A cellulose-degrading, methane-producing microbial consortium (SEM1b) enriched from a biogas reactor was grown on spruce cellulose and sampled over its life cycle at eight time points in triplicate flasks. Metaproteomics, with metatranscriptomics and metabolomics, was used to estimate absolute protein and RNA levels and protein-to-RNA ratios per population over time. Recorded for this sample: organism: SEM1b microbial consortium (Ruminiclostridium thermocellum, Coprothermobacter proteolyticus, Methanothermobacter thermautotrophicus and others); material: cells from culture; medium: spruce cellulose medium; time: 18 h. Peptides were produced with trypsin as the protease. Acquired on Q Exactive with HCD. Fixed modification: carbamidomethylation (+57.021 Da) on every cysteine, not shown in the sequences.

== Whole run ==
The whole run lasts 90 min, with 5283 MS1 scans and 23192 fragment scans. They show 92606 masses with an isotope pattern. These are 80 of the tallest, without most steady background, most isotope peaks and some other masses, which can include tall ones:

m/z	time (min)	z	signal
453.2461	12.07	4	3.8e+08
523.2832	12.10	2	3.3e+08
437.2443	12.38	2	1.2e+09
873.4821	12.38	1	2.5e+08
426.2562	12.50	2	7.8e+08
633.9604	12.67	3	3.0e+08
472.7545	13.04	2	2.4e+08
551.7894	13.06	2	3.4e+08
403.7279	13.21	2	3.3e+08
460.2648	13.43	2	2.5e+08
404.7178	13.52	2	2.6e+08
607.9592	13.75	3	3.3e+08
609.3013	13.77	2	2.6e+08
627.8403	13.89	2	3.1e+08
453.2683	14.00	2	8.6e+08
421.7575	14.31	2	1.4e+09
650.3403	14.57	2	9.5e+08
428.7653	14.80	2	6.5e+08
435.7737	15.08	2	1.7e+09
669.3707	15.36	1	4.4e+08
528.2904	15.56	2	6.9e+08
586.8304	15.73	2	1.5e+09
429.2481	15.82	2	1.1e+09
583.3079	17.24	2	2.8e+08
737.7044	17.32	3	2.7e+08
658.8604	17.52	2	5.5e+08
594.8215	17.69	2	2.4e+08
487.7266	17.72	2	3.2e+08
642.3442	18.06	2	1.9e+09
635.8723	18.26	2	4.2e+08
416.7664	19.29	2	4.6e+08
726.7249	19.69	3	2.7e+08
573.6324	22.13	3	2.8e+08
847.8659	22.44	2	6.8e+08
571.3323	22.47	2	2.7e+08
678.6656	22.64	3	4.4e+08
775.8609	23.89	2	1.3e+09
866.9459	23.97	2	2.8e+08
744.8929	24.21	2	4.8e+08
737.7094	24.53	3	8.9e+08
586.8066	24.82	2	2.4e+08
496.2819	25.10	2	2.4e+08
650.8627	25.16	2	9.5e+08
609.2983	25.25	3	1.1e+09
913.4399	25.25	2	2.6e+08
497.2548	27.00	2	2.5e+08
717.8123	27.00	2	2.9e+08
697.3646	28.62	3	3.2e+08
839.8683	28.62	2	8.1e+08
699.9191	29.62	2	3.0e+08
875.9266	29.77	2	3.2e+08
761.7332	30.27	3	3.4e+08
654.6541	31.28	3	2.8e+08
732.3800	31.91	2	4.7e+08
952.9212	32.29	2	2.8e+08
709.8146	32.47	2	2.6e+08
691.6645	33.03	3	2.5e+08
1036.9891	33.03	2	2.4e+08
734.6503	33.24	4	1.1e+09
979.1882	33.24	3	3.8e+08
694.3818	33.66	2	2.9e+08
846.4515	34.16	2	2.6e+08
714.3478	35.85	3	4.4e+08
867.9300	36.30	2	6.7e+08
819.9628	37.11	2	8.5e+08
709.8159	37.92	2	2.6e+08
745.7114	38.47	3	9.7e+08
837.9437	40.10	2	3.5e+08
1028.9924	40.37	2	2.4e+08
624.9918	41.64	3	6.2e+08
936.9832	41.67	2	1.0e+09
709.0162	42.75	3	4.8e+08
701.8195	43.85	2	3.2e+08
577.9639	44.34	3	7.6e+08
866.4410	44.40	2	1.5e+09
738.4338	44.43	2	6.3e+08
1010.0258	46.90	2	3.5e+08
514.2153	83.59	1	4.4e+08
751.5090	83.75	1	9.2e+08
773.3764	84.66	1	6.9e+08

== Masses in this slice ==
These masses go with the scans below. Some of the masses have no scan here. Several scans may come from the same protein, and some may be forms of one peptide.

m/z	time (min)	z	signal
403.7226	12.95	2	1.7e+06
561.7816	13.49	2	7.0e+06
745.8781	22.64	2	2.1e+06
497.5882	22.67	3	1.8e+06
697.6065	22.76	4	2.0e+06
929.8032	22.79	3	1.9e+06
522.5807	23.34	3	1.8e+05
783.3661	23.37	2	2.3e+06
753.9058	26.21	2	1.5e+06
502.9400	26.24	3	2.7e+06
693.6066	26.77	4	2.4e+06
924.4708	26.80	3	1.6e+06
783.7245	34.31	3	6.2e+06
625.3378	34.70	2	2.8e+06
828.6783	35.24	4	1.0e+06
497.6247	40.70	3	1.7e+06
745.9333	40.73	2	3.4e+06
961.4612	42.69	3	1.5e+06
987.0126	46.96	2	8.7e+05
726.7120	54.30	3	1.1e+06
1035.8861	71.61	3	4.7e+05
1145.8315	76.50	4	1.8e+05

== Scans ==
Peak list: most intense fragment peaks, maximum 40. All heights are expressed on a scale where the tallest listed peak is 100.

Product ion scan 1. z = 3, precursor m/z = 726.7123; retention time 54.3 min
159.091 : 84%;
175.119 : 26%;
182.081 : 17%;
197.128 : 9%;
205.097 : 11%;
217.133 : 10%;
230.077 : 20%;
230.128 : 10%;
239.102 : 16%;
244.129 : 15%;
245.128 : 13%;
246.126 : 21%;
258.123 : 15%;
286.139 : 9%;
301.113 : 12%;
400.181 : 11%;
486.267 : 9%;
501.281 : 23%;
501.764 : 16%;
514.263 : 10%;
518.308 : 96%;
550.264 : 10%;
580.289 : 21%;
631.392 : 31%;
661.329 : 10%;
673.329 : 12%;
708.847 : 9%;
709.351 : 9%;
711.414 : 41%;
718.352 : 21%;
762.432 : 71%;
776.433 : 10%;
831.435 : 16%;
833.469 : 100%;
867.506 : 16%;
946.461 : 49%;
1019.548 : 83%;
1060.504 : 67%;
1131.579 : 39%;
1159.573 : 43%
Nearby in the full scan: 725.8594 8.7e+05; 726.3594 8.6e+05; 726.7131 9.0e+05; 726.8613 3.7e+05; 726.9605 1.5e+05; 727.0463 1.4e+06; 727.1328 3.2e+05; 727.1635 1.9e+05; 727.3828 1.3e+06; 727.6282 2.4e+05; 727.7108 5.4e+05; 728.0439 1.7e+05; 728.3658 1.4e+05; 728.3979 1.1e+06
Possible peptides:
#1 VREEFGLDNVWAMLPFVR | 99%
From: Phosphoenolpyruvate synthase (SAMN05660923_02784, A0A1H3DXW4, Tepidimicrobium xylanilyticum)
Fragment assignments:
m/z 159.09: imm(W)
m/z 175.12: y1
m/z 205.10: int. FG
m/z 217.13: int. PF-CO
m/z 230.08: int. DN
m/z 230.13: int. WA-CO
m/z 245.13: int. PF
m/z 258.12: int. WA
m/z 286.14: int. GLD
m/z 400.18: int. GLDN
m/z 486.27: a4
m/z 501.28: y4-NH3
m/z 501.76: y8-NH3²⁺
m/z 514.26: b4
m/z 518.31: y4
m/z 580.29: b10²⁺
m/z 631.39: y5
m/z 661.33: b5
m/z 673.33: b11²⁺
m/z 708.85: b12²⁺
m/z 709.35: b12²⁺ isotope
m/z 718.35: b6
m/z 762.43: y6
m/z 831.44: b7
m/z 833.47: y7
m/z 946.46: b8
m/z 1019.55: y8
m/z 1060.50: b9
m/z 1131.58: a10
m/z 1159.57: b10

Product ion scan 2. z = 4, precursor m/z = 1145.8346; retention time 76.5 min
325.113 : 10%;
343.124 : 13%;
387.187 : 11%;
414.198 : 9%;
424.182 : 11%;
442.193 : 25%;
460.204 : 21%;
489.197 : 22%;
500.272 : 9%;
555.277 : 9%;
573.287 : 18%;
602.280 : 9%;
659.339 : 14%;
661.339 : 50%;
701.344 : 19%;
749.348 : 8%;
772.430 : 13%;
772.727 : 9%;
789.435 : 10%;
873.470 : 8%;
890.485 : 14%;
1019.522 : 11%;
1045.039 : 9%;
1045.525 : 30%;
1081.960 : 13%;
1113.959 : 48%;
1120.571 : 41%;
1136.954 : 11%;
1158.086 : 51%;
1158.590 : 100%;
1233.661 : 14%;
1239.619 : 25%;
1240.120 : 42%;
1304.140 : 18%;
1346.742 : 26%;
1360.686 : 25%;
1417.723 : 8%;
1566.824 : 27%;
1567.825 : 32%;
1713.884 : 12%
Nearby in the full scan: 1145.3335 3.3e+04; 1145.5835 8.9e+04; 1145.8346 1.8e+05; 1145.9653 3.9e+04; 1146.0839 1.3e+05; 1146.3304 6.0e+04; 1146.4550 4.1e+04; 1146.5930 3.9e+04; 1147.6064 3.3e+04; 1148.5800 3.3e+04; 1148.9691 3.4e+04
Possible peptides: unknown

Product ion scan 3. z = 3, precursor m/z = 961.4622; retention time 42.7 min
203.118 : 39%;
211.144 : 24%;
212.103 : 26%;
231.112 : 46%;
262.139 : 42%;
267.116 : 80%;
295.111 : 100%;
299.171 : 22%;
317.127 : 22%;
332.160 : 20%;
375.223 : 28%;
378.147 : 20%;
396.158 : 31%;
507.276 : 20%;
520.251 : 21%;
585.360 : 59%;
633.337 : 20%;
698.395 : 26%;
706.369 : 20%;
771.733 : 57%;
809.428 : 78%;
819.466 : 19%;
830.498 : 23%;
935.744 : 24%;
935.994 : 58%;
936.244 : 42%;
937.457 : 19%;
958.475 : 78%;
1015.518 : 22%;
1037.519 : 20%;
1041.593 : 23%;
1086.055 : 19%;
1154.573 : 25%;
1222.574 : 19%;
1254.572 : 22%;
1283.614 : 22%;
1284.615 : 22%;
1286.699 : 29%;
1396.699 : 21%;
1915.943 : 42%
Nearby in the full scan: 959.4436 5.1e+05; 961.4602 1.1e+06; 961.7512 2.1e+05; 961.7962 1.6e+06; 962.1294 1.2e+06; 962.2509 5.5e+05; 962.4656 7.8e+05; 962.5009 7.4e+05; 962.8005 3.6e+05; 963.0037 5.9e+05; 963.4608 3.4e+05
Possible peptides:
#1 M[Oxidation]FTCGVAALPGVEHLEGYDFSPLIDK | 90%
From: Hydroxylamine reductase (hcp, O27502, Methanothermobacter thermautotrophicus)
Fragment assignments:
m/z 211.14: int. LP
m/z 231.11: b2-CH4SO
m/z 262.14: y2
m/z 267.12: a2
m/z 295.11: b2
m/z 299.17: int. GVAA
m/z 317.13: int. CGV
m/z 332.16: b3-CH4SO
m/z 375.22: y3
m/z 378.15: b3-H2O
m/z 396.16: b3
m/z 520.25: int. PGVEH
m/z 585.36: y5
m/z 633.34: int. PGVEHL
m/z 819.47: y7
m/z 958.48: y17²⁺
m/z 1086.06: y20²⁺
m/z 1154.57: y10
m/z 1254.57: b23²⁺
m/z 1283.61: y11
m/z 1284.62: y11 isotope
m/z 1396.70: y12
m/z 1915.94: y17

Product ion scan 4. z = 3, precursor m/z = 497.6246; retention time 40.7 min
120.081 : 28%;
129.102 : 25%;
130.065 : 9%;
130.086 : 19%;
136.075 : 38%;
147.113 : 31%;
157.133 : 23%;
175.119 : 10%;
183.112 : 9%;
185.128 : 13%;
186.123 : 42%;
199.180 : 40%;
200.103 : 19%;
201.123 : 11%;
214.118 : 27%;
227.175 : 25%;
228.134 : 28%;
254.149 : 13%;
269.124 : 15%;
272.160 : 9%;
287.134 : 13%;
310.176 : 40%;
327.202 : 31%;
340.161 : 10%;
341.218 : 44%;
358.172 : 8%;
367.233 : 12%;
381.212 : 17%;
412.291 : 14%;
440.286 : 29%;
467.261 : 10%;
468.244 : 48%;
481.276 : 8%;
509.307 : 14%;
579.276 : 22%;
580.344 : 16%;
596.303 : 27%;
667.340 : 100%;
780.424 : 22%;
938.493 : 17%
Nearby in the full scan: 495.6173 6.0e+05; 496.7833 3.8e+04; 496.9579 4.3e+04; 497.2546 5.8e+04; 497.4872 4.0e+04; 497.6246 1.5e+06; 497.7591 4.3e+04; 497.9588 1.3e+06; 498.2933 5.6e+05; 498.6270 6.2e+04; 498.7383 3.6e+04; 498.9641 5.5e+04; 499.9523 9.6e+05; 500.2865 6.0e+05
Possible peptides:
#1 ILNVLSAIAQSAYK | 99%
From: Adenylosuccinate lyase (purB, L7VRU7, Thermoclostridium stercorarium)
Fragment assignments:
m/z 129.10: y1-H2O
m/z 130.09: y1-NH3
m/z 136.08: imm(Y)
m/z 147.11: y1
m/z 157.13: int. AI-CO
m/z 183.11: int. LS-H2O
m/z 185.13: int. AI
m/z 186.12: int. NV-CO
m/z 199.18: a2
m/z 200.10: int. AQ
m/z 201.12: int. LS
m/z 214.12: int. NV
m/z 227.18: b2
m/z 228.13: int. LN
m/z 254.15: int. LSA-H2O
m/z 269.12: int. AQS-H2O
m/z 272.16: int. LSA
m/z 287.13: int. AQS
m/z 310.18: y2
m/z 327.20: int. LNV
m/z 341.22: b3
m/z 358.17: int. AQSA
m/z 381.21: y3
m/z 412.29: a4
m/z 440.29: b4
m/z 468.24: y4
m/z 579.28: y5-NH3
m/z 596.30: y5
m/z 667.34: y6
m/z 780.42: y7
m/z 938.49: y9

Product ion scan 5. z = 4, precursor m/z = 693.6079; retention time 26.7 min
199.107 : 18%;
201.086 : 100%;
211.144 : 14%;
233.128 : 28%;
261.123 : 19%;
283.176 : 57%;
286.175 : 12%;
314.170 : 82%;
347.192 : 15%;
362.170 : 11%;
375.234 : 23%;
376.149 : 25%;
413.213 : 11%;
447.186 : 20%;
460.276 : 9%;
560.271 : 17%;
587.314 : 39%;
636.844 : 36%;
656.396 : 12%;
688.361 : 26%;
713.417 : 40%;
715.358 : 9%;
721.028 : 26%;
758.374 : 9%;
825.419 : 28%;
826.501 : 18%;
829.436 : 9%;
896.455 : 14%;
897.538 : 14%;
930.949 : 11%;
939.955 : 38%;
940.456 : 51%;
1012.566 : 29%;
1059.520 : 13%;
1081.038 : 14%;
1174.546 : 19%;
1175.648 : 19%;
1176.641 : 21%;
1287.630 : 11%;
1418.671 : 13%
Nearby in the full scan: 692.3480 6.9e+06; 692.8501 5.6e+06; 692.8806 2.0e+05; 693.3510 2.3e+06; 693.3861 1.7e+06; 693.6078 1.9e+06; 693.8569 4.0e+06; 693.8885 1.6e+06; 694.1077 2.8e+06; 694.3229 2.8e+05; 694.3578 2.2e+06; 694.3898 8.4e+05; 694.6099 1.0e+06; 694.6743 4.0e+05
Possible peptides:
#1 AEIVPTPGKPYTVMIDYAHTPDSLR | 99%
From: UDP-N-acetylmuramoyl-L-alanyl-D-glutamate--2,6-diaminopimelate ligase (murE, L7VS35, Thermoclostridium stercorarium)
Fragment assignments:
m/z 199.11: int. PT
m/z 201.09: b2
m/z 233.13: int. PY-CO
m/z 261.12: int. PY
m/z 283.18: int. PGK
m/z 286.18: a3
m/z 314.17: b3
m/z 362.17: int. PYT
m/z 375.23: y3
m/z 413.21: y7²⁺
m/z 587.31: y5
m/z 688.36: y6
m/z 721.03: y19³⁺
m/z 825.42: y7
m/z 896.46: y8
m/z 930.95: y16-H2O²⁺
m/z 939.96: y16²⁺
m/z 940.46: y16²⁺ isotope
m/z 1059.52: y9
m/z 1081.04: y19²⁺
m/z 1174.55: y10
m/z 1287.63: y11
m/z 1418.67: y12

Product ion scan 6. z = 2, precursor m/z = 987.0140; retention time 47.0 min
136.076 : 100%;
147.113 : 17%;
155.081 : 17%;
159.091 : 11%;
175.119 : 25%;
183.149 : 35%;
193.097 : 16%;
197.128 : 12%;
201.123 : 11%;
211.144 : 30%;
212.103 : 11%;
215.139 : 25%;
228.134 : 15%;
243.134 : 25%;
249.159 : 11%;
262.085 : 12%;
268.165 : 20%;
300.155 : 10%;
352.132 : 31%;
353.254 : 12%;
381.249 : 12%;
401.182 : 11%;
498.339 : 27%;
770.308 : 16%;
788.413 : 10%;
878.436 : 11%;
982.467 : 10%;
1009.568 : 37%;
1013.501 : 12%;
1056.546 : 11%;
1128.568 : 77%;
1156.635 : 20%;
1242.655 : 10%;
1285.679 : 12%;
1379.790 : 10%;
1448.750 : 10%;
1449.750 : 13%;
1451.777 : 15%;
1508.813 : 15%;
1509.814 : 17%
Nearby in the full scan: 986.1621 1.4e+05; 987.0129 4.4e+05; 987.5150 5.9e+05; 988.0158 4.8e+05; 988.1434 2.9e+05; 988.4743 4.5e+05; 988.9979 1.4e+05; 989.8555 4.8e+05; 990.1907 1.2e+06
Possible peptides:
#1 GMYIGPILPGWANEDIVK | 90%
From: Hydroxylamine reductase (hcp, O27502, Methanothermobacter thermautotrophicus)
Fragment assignments:
m/z 136.08: imm(Y)
m/z 147.11: y1
m/z 159.09: imm(W)
m/z 268.17: int. IGP
m/z 352.13: b3
m/z 381.25: int. IGPI
m/z 788.41: y7
m/z 1013.50: y9-H2O
m/z 1128.57: y10
m/z 1451.78: y13
m/z 1508.81: y14
m/z 1509.81: y14 isotope

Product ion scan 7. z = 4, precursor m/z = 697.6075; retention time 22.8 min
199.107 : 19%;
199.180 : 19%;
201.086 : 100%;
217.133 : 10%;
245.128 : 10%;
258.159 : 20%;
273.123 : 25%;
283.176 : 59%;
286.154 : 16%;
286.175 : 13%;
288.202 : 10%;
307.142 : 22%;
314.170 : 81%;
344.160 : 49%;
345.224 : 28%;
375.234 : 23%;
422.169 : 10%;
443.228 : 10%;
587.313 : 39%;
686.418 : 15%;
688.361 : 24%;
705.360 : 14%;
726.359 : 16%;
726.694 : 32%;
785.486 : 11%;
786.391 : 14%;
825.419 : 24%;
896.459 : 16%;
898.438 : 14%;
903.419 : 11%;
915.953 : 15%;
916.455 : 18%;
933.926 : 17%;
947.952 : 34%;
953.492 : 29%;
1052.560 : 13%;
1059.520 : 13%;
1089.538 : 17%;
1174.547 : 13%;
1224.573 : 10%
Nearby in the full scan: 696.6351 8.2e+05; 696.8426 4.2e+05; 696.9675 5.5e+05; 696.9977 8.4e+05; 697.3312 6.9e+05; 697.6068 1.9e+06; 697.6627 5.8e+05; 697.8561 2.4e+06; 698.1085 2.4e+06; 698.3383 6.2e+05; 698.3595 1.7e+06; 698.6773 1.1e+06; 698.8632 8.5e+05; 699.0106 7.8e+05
Against scan 5, this peptide measures about 16.00 Da heavier. Shared peaks include scan 5's b3, y3, y5, y6, y7, y8, y9 and y10. Moved by the same mass, divided by the ion's charge: that scan's y16²⁺ to 947.95, y19³⁺ to 726.36.
Possible peptides:
#1 AEIVPTPGKPYTVM[Oxidation]IDYAHTPDSLR | 99%
From: UDP-N-acetylmuramoyl-L-alanyl-D-glutamate--2,6-diaminopimelate ligase (murE, L7VS35, Thermoclostridium stercorarium)
Fragment assignments:
m/z 199.11: int. PT
m/z 201.09: b2
m/z 283.18: int. PGK
m/z 286.18: a3
m/z 288.20: y2
m/z 314.17: b3
m/z 375.23: y3
m/z 587.31: y5
m/z 688.36: y6
m/z 726.36: y19³⁺
m/z 726.69: y19³⁺ isotope
m/z 825.42: y7
m/z 896.46: y8
m/z 915.95: y16-CH4SO²⁺
m/z 916.46: y16-CH4SO²⁺ isotope
m/z 947.95: y16²⁺
m/z 1059.52: y9
m/z 1174.55: y10

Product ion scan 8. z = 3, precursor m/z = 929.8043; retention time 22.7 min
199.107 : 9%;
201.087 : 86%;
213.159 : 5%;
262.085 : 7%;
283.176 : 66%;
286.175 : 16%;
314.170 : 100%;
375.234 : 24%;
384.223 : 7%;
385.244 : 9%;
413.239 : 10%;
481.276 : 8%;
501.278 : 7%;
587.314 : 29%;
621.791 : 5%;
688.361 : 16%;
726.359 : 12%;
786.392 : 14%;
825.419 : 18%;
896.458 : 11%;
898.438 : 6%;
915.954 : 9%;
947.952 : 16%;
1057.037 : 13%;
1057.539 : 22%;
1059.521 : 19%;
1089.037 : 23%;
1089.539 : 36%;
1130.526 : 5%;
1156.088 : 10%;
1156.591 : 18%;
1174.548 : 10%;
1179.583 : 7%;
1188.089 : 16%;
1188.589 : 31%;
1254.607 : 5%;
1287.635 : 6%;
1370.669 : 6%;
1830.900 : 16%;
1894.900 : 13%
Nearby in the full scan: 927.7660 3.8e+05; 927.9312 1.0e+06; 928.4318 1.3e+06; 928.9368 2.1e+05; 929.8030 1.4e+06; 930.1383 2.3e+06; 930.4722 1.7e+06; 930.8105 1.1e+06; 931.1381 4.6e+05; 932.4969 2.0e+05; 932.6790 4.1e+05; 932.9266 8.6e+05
Same neutral mass as scan 7, at another charge and at about the same time. The peaks in common include scan 7's y3, y5, y6, y7, y8, y9, y10 and y16²⁺.
Possible peptides:
#1 AEIVPTPGKPYTVM[Oxidation]IDYAHTPDSLR | 99%
From: UDP-N-acetylmuramoyl-L-alanyl-D-glutamate--2,6-diaminopimelate ligase (murE, L7VS35, Thermoclostridium stercorarium)
Fragment assignments:
m/z 199.11: int. PT
m/z 201.09: b2
m/z 213.16: int. IV
m/z 283.18: int. PGK
m/z 286.18: a3
m/z 314.17: b3
m/z 375.23: y3
m/z 384.22: int. TPGK
m/z 385.24: a4
m/z 413.24: b4
m/z 481.28: int. PTPGK
m/z 587.31: y5
m/z 688.36: y6
m/z 825.42: y7
m/z 896.46: y8
m/z 915.95: y16-CH4SO²⁺
m/z 947.95: y16²⁺
m/z 1057.04: y19-CH4SO²⁺
m/z 1057.54: y19-CH4SO²⁺ isotope
m/z 1059.52: y9
m/z 1089.04: y19²⁺
m/z 1089.54: y19²⁺ isotope
m/z 1156.09: y21-CH4SO²⁺
m/z 1156.59: y21-CH4SO²⁺ isotope
m/z 1174.55: y10
m/z 1179.58: y21-NH3²⁺
m/z 1188.09: y21²⁺
m/z 1188.59: y21²⁺ isotope
m/z 1287.64: y11
m/z 1370.67: y12-CH4SO
m/z 1830.90: y16-CH4SO
m/z 1894.90: y16

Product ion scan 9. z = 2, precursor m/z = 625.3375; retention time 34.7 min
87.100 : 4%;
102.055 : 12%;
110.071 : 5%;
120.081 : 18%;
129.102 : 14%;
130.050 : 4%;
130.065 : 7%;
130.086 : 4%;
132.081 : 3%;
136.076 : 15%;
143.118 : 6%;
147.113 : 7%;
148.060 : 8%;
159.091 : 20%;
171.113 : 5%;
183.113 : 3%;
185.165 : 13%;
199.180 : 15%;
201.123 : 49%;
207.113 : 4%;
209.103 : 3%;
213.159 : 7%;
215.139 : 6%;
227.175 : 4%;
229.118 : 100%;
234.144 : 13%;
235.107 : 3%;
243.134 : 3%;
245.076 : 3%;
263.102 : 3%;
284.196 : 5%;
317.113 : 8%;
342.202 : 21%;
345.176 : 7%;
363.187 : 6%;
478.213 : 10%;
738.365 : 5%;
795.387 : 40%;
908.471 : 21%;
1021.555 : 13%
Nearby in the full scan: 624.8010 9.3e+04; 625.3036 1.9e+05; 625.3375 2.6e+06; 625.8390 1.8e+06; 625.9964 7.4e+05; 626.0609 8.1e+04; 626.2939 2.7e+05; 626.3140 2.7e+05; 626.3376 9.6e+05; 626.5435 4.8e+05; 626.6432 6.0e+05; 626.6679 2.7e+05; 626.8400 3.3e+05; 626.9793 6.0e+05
Possible peptides:
#1 VEIIGLFDESK | 99%
From: Uncharacterized protein (Cst_c09380, L7VN86, Thermoclostridium stercorarium)
Fragment assignments:
m/z 102.06: imm(E)
m/z 120.08: imm(F)
m/z 129.10: y1-H2O
m/z 130.09: y1-NH3
m/z 143.12: int. IG-CO
m/z 147.11: y1
m/z 171.11: int. IG
m/z 199.18: int. II-CO
m/z 201.12: a2
m/z 215.14: int. EI-CO
m/z 227.18: int. II
m/z 229.12: b2
m/z 234.14: y2
m/z 235.11: int. FD-CO
m/z 243.13: int. EI
m/z 245.08: int. DE
m/z 263.10: int. FD
m/z 284.20: int. IIG
m/z 342.20: b3
m/z 345.18: y3-H2O
m/z 363.19: y3
m/z 478.21: y4
m/z 738.37: y6
m/z 795.39: y7
m/z 908.47: y8
m/z 1021.56: y9

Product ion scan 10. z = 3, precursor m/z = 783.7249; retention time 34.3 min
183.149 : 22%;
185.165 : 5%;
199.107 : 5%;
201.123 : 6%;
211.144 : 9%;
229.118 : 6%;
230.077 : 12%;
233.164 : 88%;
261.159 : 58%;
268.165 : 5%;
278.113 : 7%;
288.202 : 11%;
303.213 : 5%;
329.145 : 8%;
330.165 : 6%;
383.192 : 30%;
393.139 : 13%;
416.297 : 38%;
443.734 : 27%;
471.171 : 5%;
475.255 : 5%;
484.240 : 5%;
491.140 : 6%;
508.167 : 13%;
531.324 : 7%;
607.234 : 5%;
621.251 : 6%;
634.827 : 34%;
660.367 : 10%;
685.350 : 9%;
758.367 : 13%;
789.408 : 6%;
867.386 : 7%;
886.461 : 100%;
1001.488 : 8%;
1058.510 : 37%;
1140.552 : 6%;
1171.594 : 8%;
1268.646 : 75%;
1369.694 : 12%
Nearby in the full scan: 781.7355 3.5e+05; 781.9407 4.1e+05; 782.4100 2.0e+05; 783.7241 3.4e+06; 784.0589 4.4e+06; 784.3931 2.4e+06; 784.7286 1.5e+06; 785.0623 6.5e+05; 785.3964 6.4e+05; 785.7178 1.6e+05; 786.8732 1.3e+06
Possible peptides:
#1 FLVDNYDLTPIGDPEEDIRK | 99%
From: Hydroxylamine reductase (hcp, O27502, Methanothermobacter thermautotrophicus)
Fragment assignments:
m/z 183.15: int. PI-CO
m/z 199.11: int. TP
m/z 201.12: int. DL-CO
m/z 211.14: int. PI
m/z 229.12: int. DL
m/z 230.08: int. DN
m/z 233.16: a2
m/z 261.16: b2
m/z 268.17: int. PIG
m/z 278.11: int. NY
m/z 303.21: y2
m/z 329.15: int. VDN
m/z 330.17: int. DLT
m/z 383.19: int. PIGD
m/z 393.14: int. DNY
m/z 416.30: y3
m/z 443.73: y7²⁺
m/z 471.17: int. DPEE
m/z 475.26: b4
m/z 508.17: int. DNYD
m/z 531.32: y4
m/z 634.83: y11²⁺
m/z 660.37: y5
m/z 685.35: y12²⁺
m/z 789.41: y6
m/z 867.39: b7
m/z 886.46: y7
m/z 1001.49: y8
m/z 1058.51: y9
m/z 1171.59: y10
m/z 1268.65: y11
m/z 1369.69: y12

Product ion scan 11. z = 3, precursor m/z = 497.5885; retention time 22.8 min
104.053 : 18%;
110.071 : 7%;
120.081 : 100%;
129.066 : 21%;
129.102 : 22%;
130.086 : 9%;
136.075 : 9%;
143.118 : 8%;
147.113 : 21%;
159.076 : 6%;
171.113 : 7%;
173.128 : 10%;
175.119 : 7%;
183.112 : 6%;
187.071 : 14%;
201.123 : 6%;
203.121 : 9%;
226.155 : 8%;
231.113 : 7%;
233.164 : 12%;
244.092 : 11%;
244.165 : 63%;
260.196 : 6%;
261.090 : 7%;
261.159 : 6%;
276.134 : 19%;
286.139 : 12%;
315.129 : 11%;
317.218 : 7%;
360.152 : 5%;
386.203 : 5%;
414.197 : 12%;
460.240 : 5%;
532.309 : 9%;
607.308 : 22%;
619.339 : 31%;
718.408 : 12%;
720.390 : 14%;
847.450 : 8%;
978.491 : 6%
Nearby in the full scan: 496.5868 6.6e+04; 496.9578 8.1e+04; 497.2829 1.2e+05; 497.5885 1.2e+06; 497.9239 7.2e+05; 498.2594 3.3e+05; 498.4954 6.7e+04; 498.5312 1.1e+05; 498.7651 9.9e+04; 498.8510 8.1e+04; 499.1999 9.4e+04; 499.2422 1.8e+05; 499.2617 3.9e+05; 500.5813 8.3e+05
Possible peptides:
#1 GADAVVMEVSSQGLK | 99%
From: UDP-N-acetylmuramoyl-L-alanyl-D-glutamate--2,6-diaminopimelate ligase (murE, L7VS35, Thermoclostridium stercorarium)
Fragment assignments:
m/z 104.05: imm(M)
m/z 129.07: b2
m/z 129.10: y1-H2O
m/z 130.09: y1-NH3
m/z 147.11: y1
m/z 244.09: b3
m/z 260.20: y2
m/z 286.14: int. DAV
m/z 315.13: b4
m/z 317.22: y3
m/z 360.15: int. SSQG
m/z 386.20: a5
m/z 414.20: b5
m/z 532.31: y5
m/z 619.34: y6
m/z 718.41: y7
m/z 847.45: y8
m/z 978.49: y9

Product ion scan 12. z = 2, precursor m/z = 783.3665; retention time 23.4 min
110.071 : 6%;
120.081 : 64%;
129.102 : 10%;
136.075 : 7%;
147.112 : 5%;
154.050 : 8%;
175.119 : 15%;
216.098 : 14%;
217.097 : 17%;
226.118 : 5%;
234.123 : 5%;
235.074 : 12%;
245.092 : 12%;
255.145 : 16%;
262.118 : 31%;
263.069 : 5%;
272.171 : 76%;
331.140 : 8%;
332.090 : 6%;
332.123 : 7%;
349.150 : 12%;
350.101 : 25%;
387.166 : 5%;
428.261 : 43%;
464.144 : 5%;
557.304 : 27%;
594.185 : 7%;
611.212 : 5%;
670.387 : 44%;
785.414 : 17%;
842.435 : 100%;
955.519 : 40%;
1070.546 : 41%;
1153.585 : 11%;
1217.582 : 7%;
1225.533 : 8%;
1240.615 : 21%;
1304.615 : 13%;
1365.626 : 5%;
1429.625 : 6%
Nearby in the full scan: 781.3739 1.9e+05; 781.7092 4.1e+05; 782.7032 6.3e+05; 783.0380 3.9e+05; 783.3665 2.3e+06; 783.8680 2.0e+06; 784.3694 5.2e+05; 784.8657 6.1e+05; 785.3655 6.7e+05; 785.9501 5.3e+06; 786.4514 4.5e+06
Possible peptides:
#1 FNSM[Oxidation]DLGDIEGVPR | 99%
From: Hydroxylamine reductase (hcp, O27502, Methanothermobacter thermautotrophicus)
Fragment assignments:
m/z 120.08: imm(F)
m/z 175.12: y1
m/z 234.12: a2
m/z 235.07: int. SM[Oxidation]
m/z 245.09: b2-NH3
m/z 255.15: y2-NH3
m/z 262.12: b2
m/z 263.07: int. M[Oxidation]D
m/z 272.17: y2
m/z 331.14: b3-H2O
m/z 332.09: int. SM[Oxidation]D-H2O
m/z 332.12: b3-NH3
m/z 349.15: b3
m/z 350.10: int. SM[Oxidation]D
m/z 428.26: y4
m/z 464.14: int. NSM[Oxidation]D
m/z 557.30: y5
m/z 594.19: b5-NH3
m/z 611.21: b5
m/z 670.39: y6
m/z 785.41: y7
m/z 842.44: y8
m/z 955.52: y9
m/z 1070.55: y10
m/z 1153.59: y11-CH4SO
m/z 1217.58: y11
m/z 1240.62: y12-CH4SO
m/z 1304.62: y12

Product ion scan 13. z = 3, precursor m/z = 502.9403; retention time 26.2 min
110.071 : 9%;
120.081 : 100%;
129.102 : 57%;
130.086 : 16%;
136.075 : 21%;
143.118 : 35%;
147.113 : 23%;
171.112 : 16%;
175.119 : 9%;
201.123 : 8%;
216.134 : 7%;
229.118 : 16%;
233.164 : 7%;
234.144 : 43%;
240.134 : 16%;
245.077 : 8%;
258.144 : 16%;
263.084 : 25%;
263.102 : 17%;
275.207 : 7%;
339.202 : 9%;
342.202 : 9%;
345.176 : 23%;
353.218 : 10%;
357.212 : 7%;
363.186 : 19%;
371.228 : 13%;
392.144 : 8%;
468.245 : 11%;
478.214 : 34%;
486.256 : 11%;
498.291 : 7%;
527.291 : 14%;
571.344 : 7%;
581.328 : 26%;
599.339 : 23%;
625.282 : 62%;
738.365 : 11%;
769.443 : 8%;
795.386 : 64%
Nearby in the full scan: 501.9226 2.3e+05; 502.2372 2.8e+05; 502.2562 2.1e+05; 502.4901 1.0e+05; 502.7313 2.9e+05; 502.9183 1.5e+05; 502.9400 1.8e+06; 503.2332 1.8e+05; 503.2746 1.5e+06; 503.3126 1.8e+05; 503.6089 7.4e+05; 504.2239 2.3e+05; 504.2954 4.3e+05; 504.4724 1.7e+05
Compared with scan 9, this peptide measures about 257.14 Da heavier. Shared peaks include that scan's y1, y2, y3, y4, y6 and y7. Shifted by that mass: that scan's b2 to 486.26 (b4 here), b3 to 599.34 (b5 here).
Possible peptides:
#1 EKVEIIGLFDESK | 99%
From: Uncharacterized protein (Cst_c09380, L7VN86, Thermoclostridium stercorarium)
Fragment assignments:
m/z 120.08: imm(F)
m/z 129.10: y1-H2O
m/z 130.09: y1-NH3
m/z 143.12: int. IG-CO
m/z 147.11: y1
m/z 171.11: int. IG
m/z 201.12: int. VE-CO
m/z 216.13: y2-H2O
m/z 229.12: int. VE
m/z 234.14: y2
m/z 240.13: b2-H2O
m/z 245.08: int. DE
m/z 258.14: b2
m/z 263.10: int. FD
m/z 339.20: b3-H2O
m/z 342.20: int. VEI
m/z 345.18: y3-H2O
m/z 357.21: b3
m/z 363.19: y3
m/z 392.14: int. FDE
m/z 468.25: b4-H2O
m/z 478.21: y4
m/z 486.26: b4
m/z 571.34: a5
m/z 581.33: b5-H2O
m/z 599.34: b5
m/z 625.28: y5
m/z 738.37: y6
m/z 769.44: b7
m/z 795.39: y7

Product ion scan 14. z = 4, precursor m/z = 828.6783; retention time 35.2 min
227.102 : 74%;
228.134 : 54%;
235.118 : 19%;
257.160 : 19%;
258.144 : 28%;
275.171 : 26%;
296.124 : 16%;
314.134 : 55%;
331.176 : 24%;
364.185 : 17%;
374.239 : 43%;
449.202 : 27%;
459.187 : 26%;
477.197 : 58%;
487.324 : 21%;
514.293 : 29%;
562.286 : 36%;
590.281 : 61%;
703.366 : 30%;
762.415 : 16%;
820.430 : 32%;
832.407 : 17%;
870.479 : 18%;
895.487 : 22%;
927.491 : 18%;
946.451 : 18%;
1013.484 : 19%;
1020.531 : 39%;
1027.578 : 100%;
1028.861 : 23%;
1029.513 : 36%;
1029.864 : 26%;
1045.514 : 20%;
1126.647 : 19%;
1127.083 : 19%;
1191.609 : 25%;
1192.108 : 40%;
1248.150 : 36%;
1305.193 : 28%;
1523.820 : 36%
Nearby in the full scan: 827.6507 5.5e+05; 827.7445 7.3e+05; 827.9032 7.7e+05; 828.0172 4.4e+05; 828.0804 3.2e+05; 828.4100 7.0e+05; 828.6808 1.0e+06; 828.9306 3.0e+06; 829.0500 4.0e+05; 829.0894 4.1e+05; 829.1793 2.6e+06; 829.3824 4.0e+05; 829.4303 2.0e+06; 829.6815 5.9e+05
Possible peptides: no reliable match

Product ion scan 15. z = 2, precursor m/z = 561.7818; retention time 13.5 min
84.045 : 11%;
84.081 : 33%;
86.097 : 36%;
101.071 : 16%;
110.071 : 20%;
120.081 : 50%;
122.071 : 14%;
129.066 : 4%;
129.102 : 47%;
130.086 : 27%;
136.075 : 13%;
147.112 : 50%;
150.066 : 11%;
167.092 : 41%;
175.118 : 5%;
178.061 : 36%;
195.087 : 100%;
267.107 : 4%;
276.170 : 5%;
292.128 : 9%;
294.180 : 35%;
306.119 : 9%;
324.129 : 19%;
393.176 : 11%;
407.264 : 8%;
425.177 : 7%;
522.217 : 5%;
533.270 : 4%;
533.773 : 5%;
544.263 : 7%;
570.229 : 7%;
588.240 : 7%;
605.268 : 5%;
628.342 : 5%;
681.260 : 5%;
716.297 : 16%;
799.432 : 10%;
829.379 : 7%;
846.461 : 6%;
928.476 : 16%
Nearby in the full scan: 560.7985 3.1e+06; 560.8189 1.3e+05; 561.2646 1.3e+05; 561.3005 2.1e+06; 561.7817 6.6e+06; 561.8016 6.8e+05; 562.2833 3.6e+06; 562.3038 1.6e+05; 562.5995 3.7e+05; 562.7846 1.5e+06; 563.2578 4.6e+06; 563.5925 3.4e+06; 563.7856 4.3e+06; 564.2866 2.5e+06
Possible peptides:
#1 GHETYQIFK | 99%
From: UDP-N-acetylmuramoyl-L-alanyl-D-glutamate--2,6-diaminopimelate ligase (murE, L7VS35, Thermoclostridium stercorarium)
Fragment assignments:
m/z 84.05: imm(E-H2O)
m/z 84.08: imm(K-NH3)
m/z 86.10: imm(L/I)
m/z 101.07: imm(Q)
m/z 110.07: imm(H)
m/z 120.08: imm(F)
m/z 129.10: y1-H2O
m/z 130.09: y1-NH3
m/z 136.08: imm(Y)
m/z 147.11: y1
m/z 167.09: a2
m/z 195.09: b2
m/z 267.11: int. HE
m/z 276.17: y2-H2O
m/z 292.13: int. YQ
m/z 294.18: y2
m/z 306.12: b3-H2O
m/z 324.13: b3
m/z 393.18: int. TYQ
m/z 407.26: y3
m/z 425.18: b4
m/z 522.22: int. ETYQ
m/z 533.27: y8²⁺
m/z 533.77: y8²⁺ isotope
m/z 570.23: b5-H2O
m/z 588.24: b5
m/z 716.30: b6
m/z 799.43: y6
m/z 829.38: b7
m/z 928.48: y7

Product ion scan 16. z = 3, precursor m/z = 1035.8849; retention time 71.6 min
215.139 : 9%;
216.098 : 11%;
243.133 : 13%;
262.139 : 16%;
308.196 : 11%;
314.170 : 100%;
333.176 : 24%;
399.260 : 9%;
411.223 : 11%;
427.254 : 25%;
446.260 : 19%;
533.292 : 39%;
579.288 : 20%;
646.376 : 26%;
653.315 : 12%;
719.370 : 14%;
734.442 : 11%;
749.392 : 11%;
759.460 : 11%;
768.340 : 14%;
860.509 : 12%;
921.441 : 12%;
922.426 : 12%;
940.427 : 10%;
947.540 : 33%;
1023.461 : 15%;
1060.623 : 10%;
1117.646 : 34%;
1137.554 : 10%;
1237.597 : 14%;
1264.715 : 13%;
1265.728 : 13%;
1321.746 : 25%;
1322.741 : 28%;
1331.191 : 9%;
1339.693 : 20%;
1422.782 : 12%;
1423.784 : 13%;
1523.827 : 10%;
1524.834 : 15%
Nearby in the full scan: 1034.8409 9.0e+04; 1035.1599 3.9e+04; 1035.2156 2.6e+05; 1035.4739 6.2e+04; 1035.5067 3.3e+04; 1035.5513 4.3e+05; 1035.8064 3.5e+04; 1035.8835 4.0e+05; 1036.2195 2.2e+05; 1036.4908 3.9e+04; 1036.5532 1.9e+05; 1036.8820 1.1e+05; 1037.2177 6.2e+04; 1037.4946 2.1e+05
Possible peptides:
#1 ALELPPLSEEDATTLTTGFGLSTILSLADK as its M+2 isotope | 99%
From: Hydroxylamine reductase (hcp, O27502, Methanothermobacter thermautotrophicus)
Fragment assignments:
m/z 215.14: int. TL
m/z 243.13: int. LE
m/z 262.14: y2
m/z 308.20: int. LPP
m/z 314.17: b3
m/z 333.18: y3
m/z 399.26: a4
m/z 427.25: b4
m/z 446.26: y4
m/z 533.29: y5
m/z 646.38: y6
m/z 653.32: int. PPLSEE
m/z 734.44: b7
m/z 759.46: y7
m/z 860.51: y8
m/z 947.54: y9
m/z 1060.62: y10
m/z 1117.65: y11
m/z 1264.72: y12
m/z 1265.73: y12 isotope
m/z 1321.75: y13
m/z 1322.74: y13 isotope
m/z 1422.78: y14
m/z 1423.78: y14 isotope
m/z 1523.83: y15
m/z 1524.83: y15 isotope

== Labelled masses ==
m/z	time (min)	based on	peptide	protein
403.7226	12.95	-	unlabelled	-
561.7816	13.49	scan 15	GHETYQIFK	murE
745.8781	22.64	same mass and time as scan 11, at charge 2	GADAVVMEVSSQGLK	murE
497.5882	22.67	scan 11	GADAVVMEVSSQGLK	murE
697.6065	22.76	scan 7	AEIVPTPGKPYTVM[Oxidation]IDYAHTPDSLR	murE
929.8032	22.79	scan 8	AEIVPTPGKPYTVM[Oxidation]IDYAHTPDSLR	murE
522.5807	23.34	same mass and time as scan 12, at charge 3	FNSM[Oxidation]DLGDIEGVPR	hcp
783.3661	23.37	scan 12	FNSM[Oxidation]DLGDIEGVPR	hcp
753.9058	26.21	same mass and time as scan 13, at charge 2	EKVEIIGLFDESK	Uncharacterized protein (L7VN86)
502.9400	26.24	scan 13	EKVEIIGLFDESK	Uncharacterized protein (L7VN86)
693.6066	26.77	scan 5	AEIVPTPGKPYTVMIDYAHTPDSLR	murE
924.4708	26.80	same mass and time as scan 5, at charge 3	AEIVPTPGKPYTVMIDYAHTPDSLR	murE
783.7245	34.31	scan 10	FLVDNYDLTPIGDPEEDIRK	hcp
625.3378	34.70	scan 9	VEIIGLFDESK	Uncharacterized protein (L7VN86)
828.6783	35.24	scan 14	unlabelled	-
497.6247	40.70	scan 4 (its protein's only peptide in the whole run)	ILNVLSAIAQSAYK	purB (rests on one peptide)
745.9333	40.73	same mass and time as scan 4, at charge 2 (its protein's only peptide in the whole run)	ILNVLSAIAQSAYK	purB (rests on one peptide)
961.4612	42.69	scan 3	M[Oxidation]FTCGVAALPGVEHLEGYDFSPLIDK	hcp
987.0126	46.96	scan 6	GMYIGPILPGWANEDIVK	hcp
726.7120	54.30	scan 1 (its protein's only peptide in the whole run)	VREEFGLDNVWAMLPFVR	Phosphoenolpyruvate synthase (A0A1H3DXW4) (rests on one peptide)
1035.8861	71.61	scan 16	ALELPPLSEEDATTLTTGFGLSTILSLADK as its M+2 isotope	hcp
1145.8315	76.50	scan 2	unlabelled	-

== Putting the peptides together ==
- Scans 3, 6, 10, 12 and 16: 5 peptides of Hydroxylamine reductase (hcp, O27502, Methanothermobacter thermautotrophicus). These scans cover residues 209-264, 316-329 and 387-424 of its 427 residues.
- Scans 5, 7, 8, 11 and 15: 3 peptides of UDP-N-acetylmuramoyl-L-alanyl-D-glutamate--2,6-diaminopimelate ligase (murE, L7VS35, Thermoclostridium stercorarium). These scans cover residues 170-184, 330-354 and 456-464 of its 484 residues.
- Scans 9 and 13: 2 peptides of Uncharacterized protein (Cst_c09380, L7VN86, Thermoclostridium stercorarium). These scans cover residues 81-93 of its 491 residues.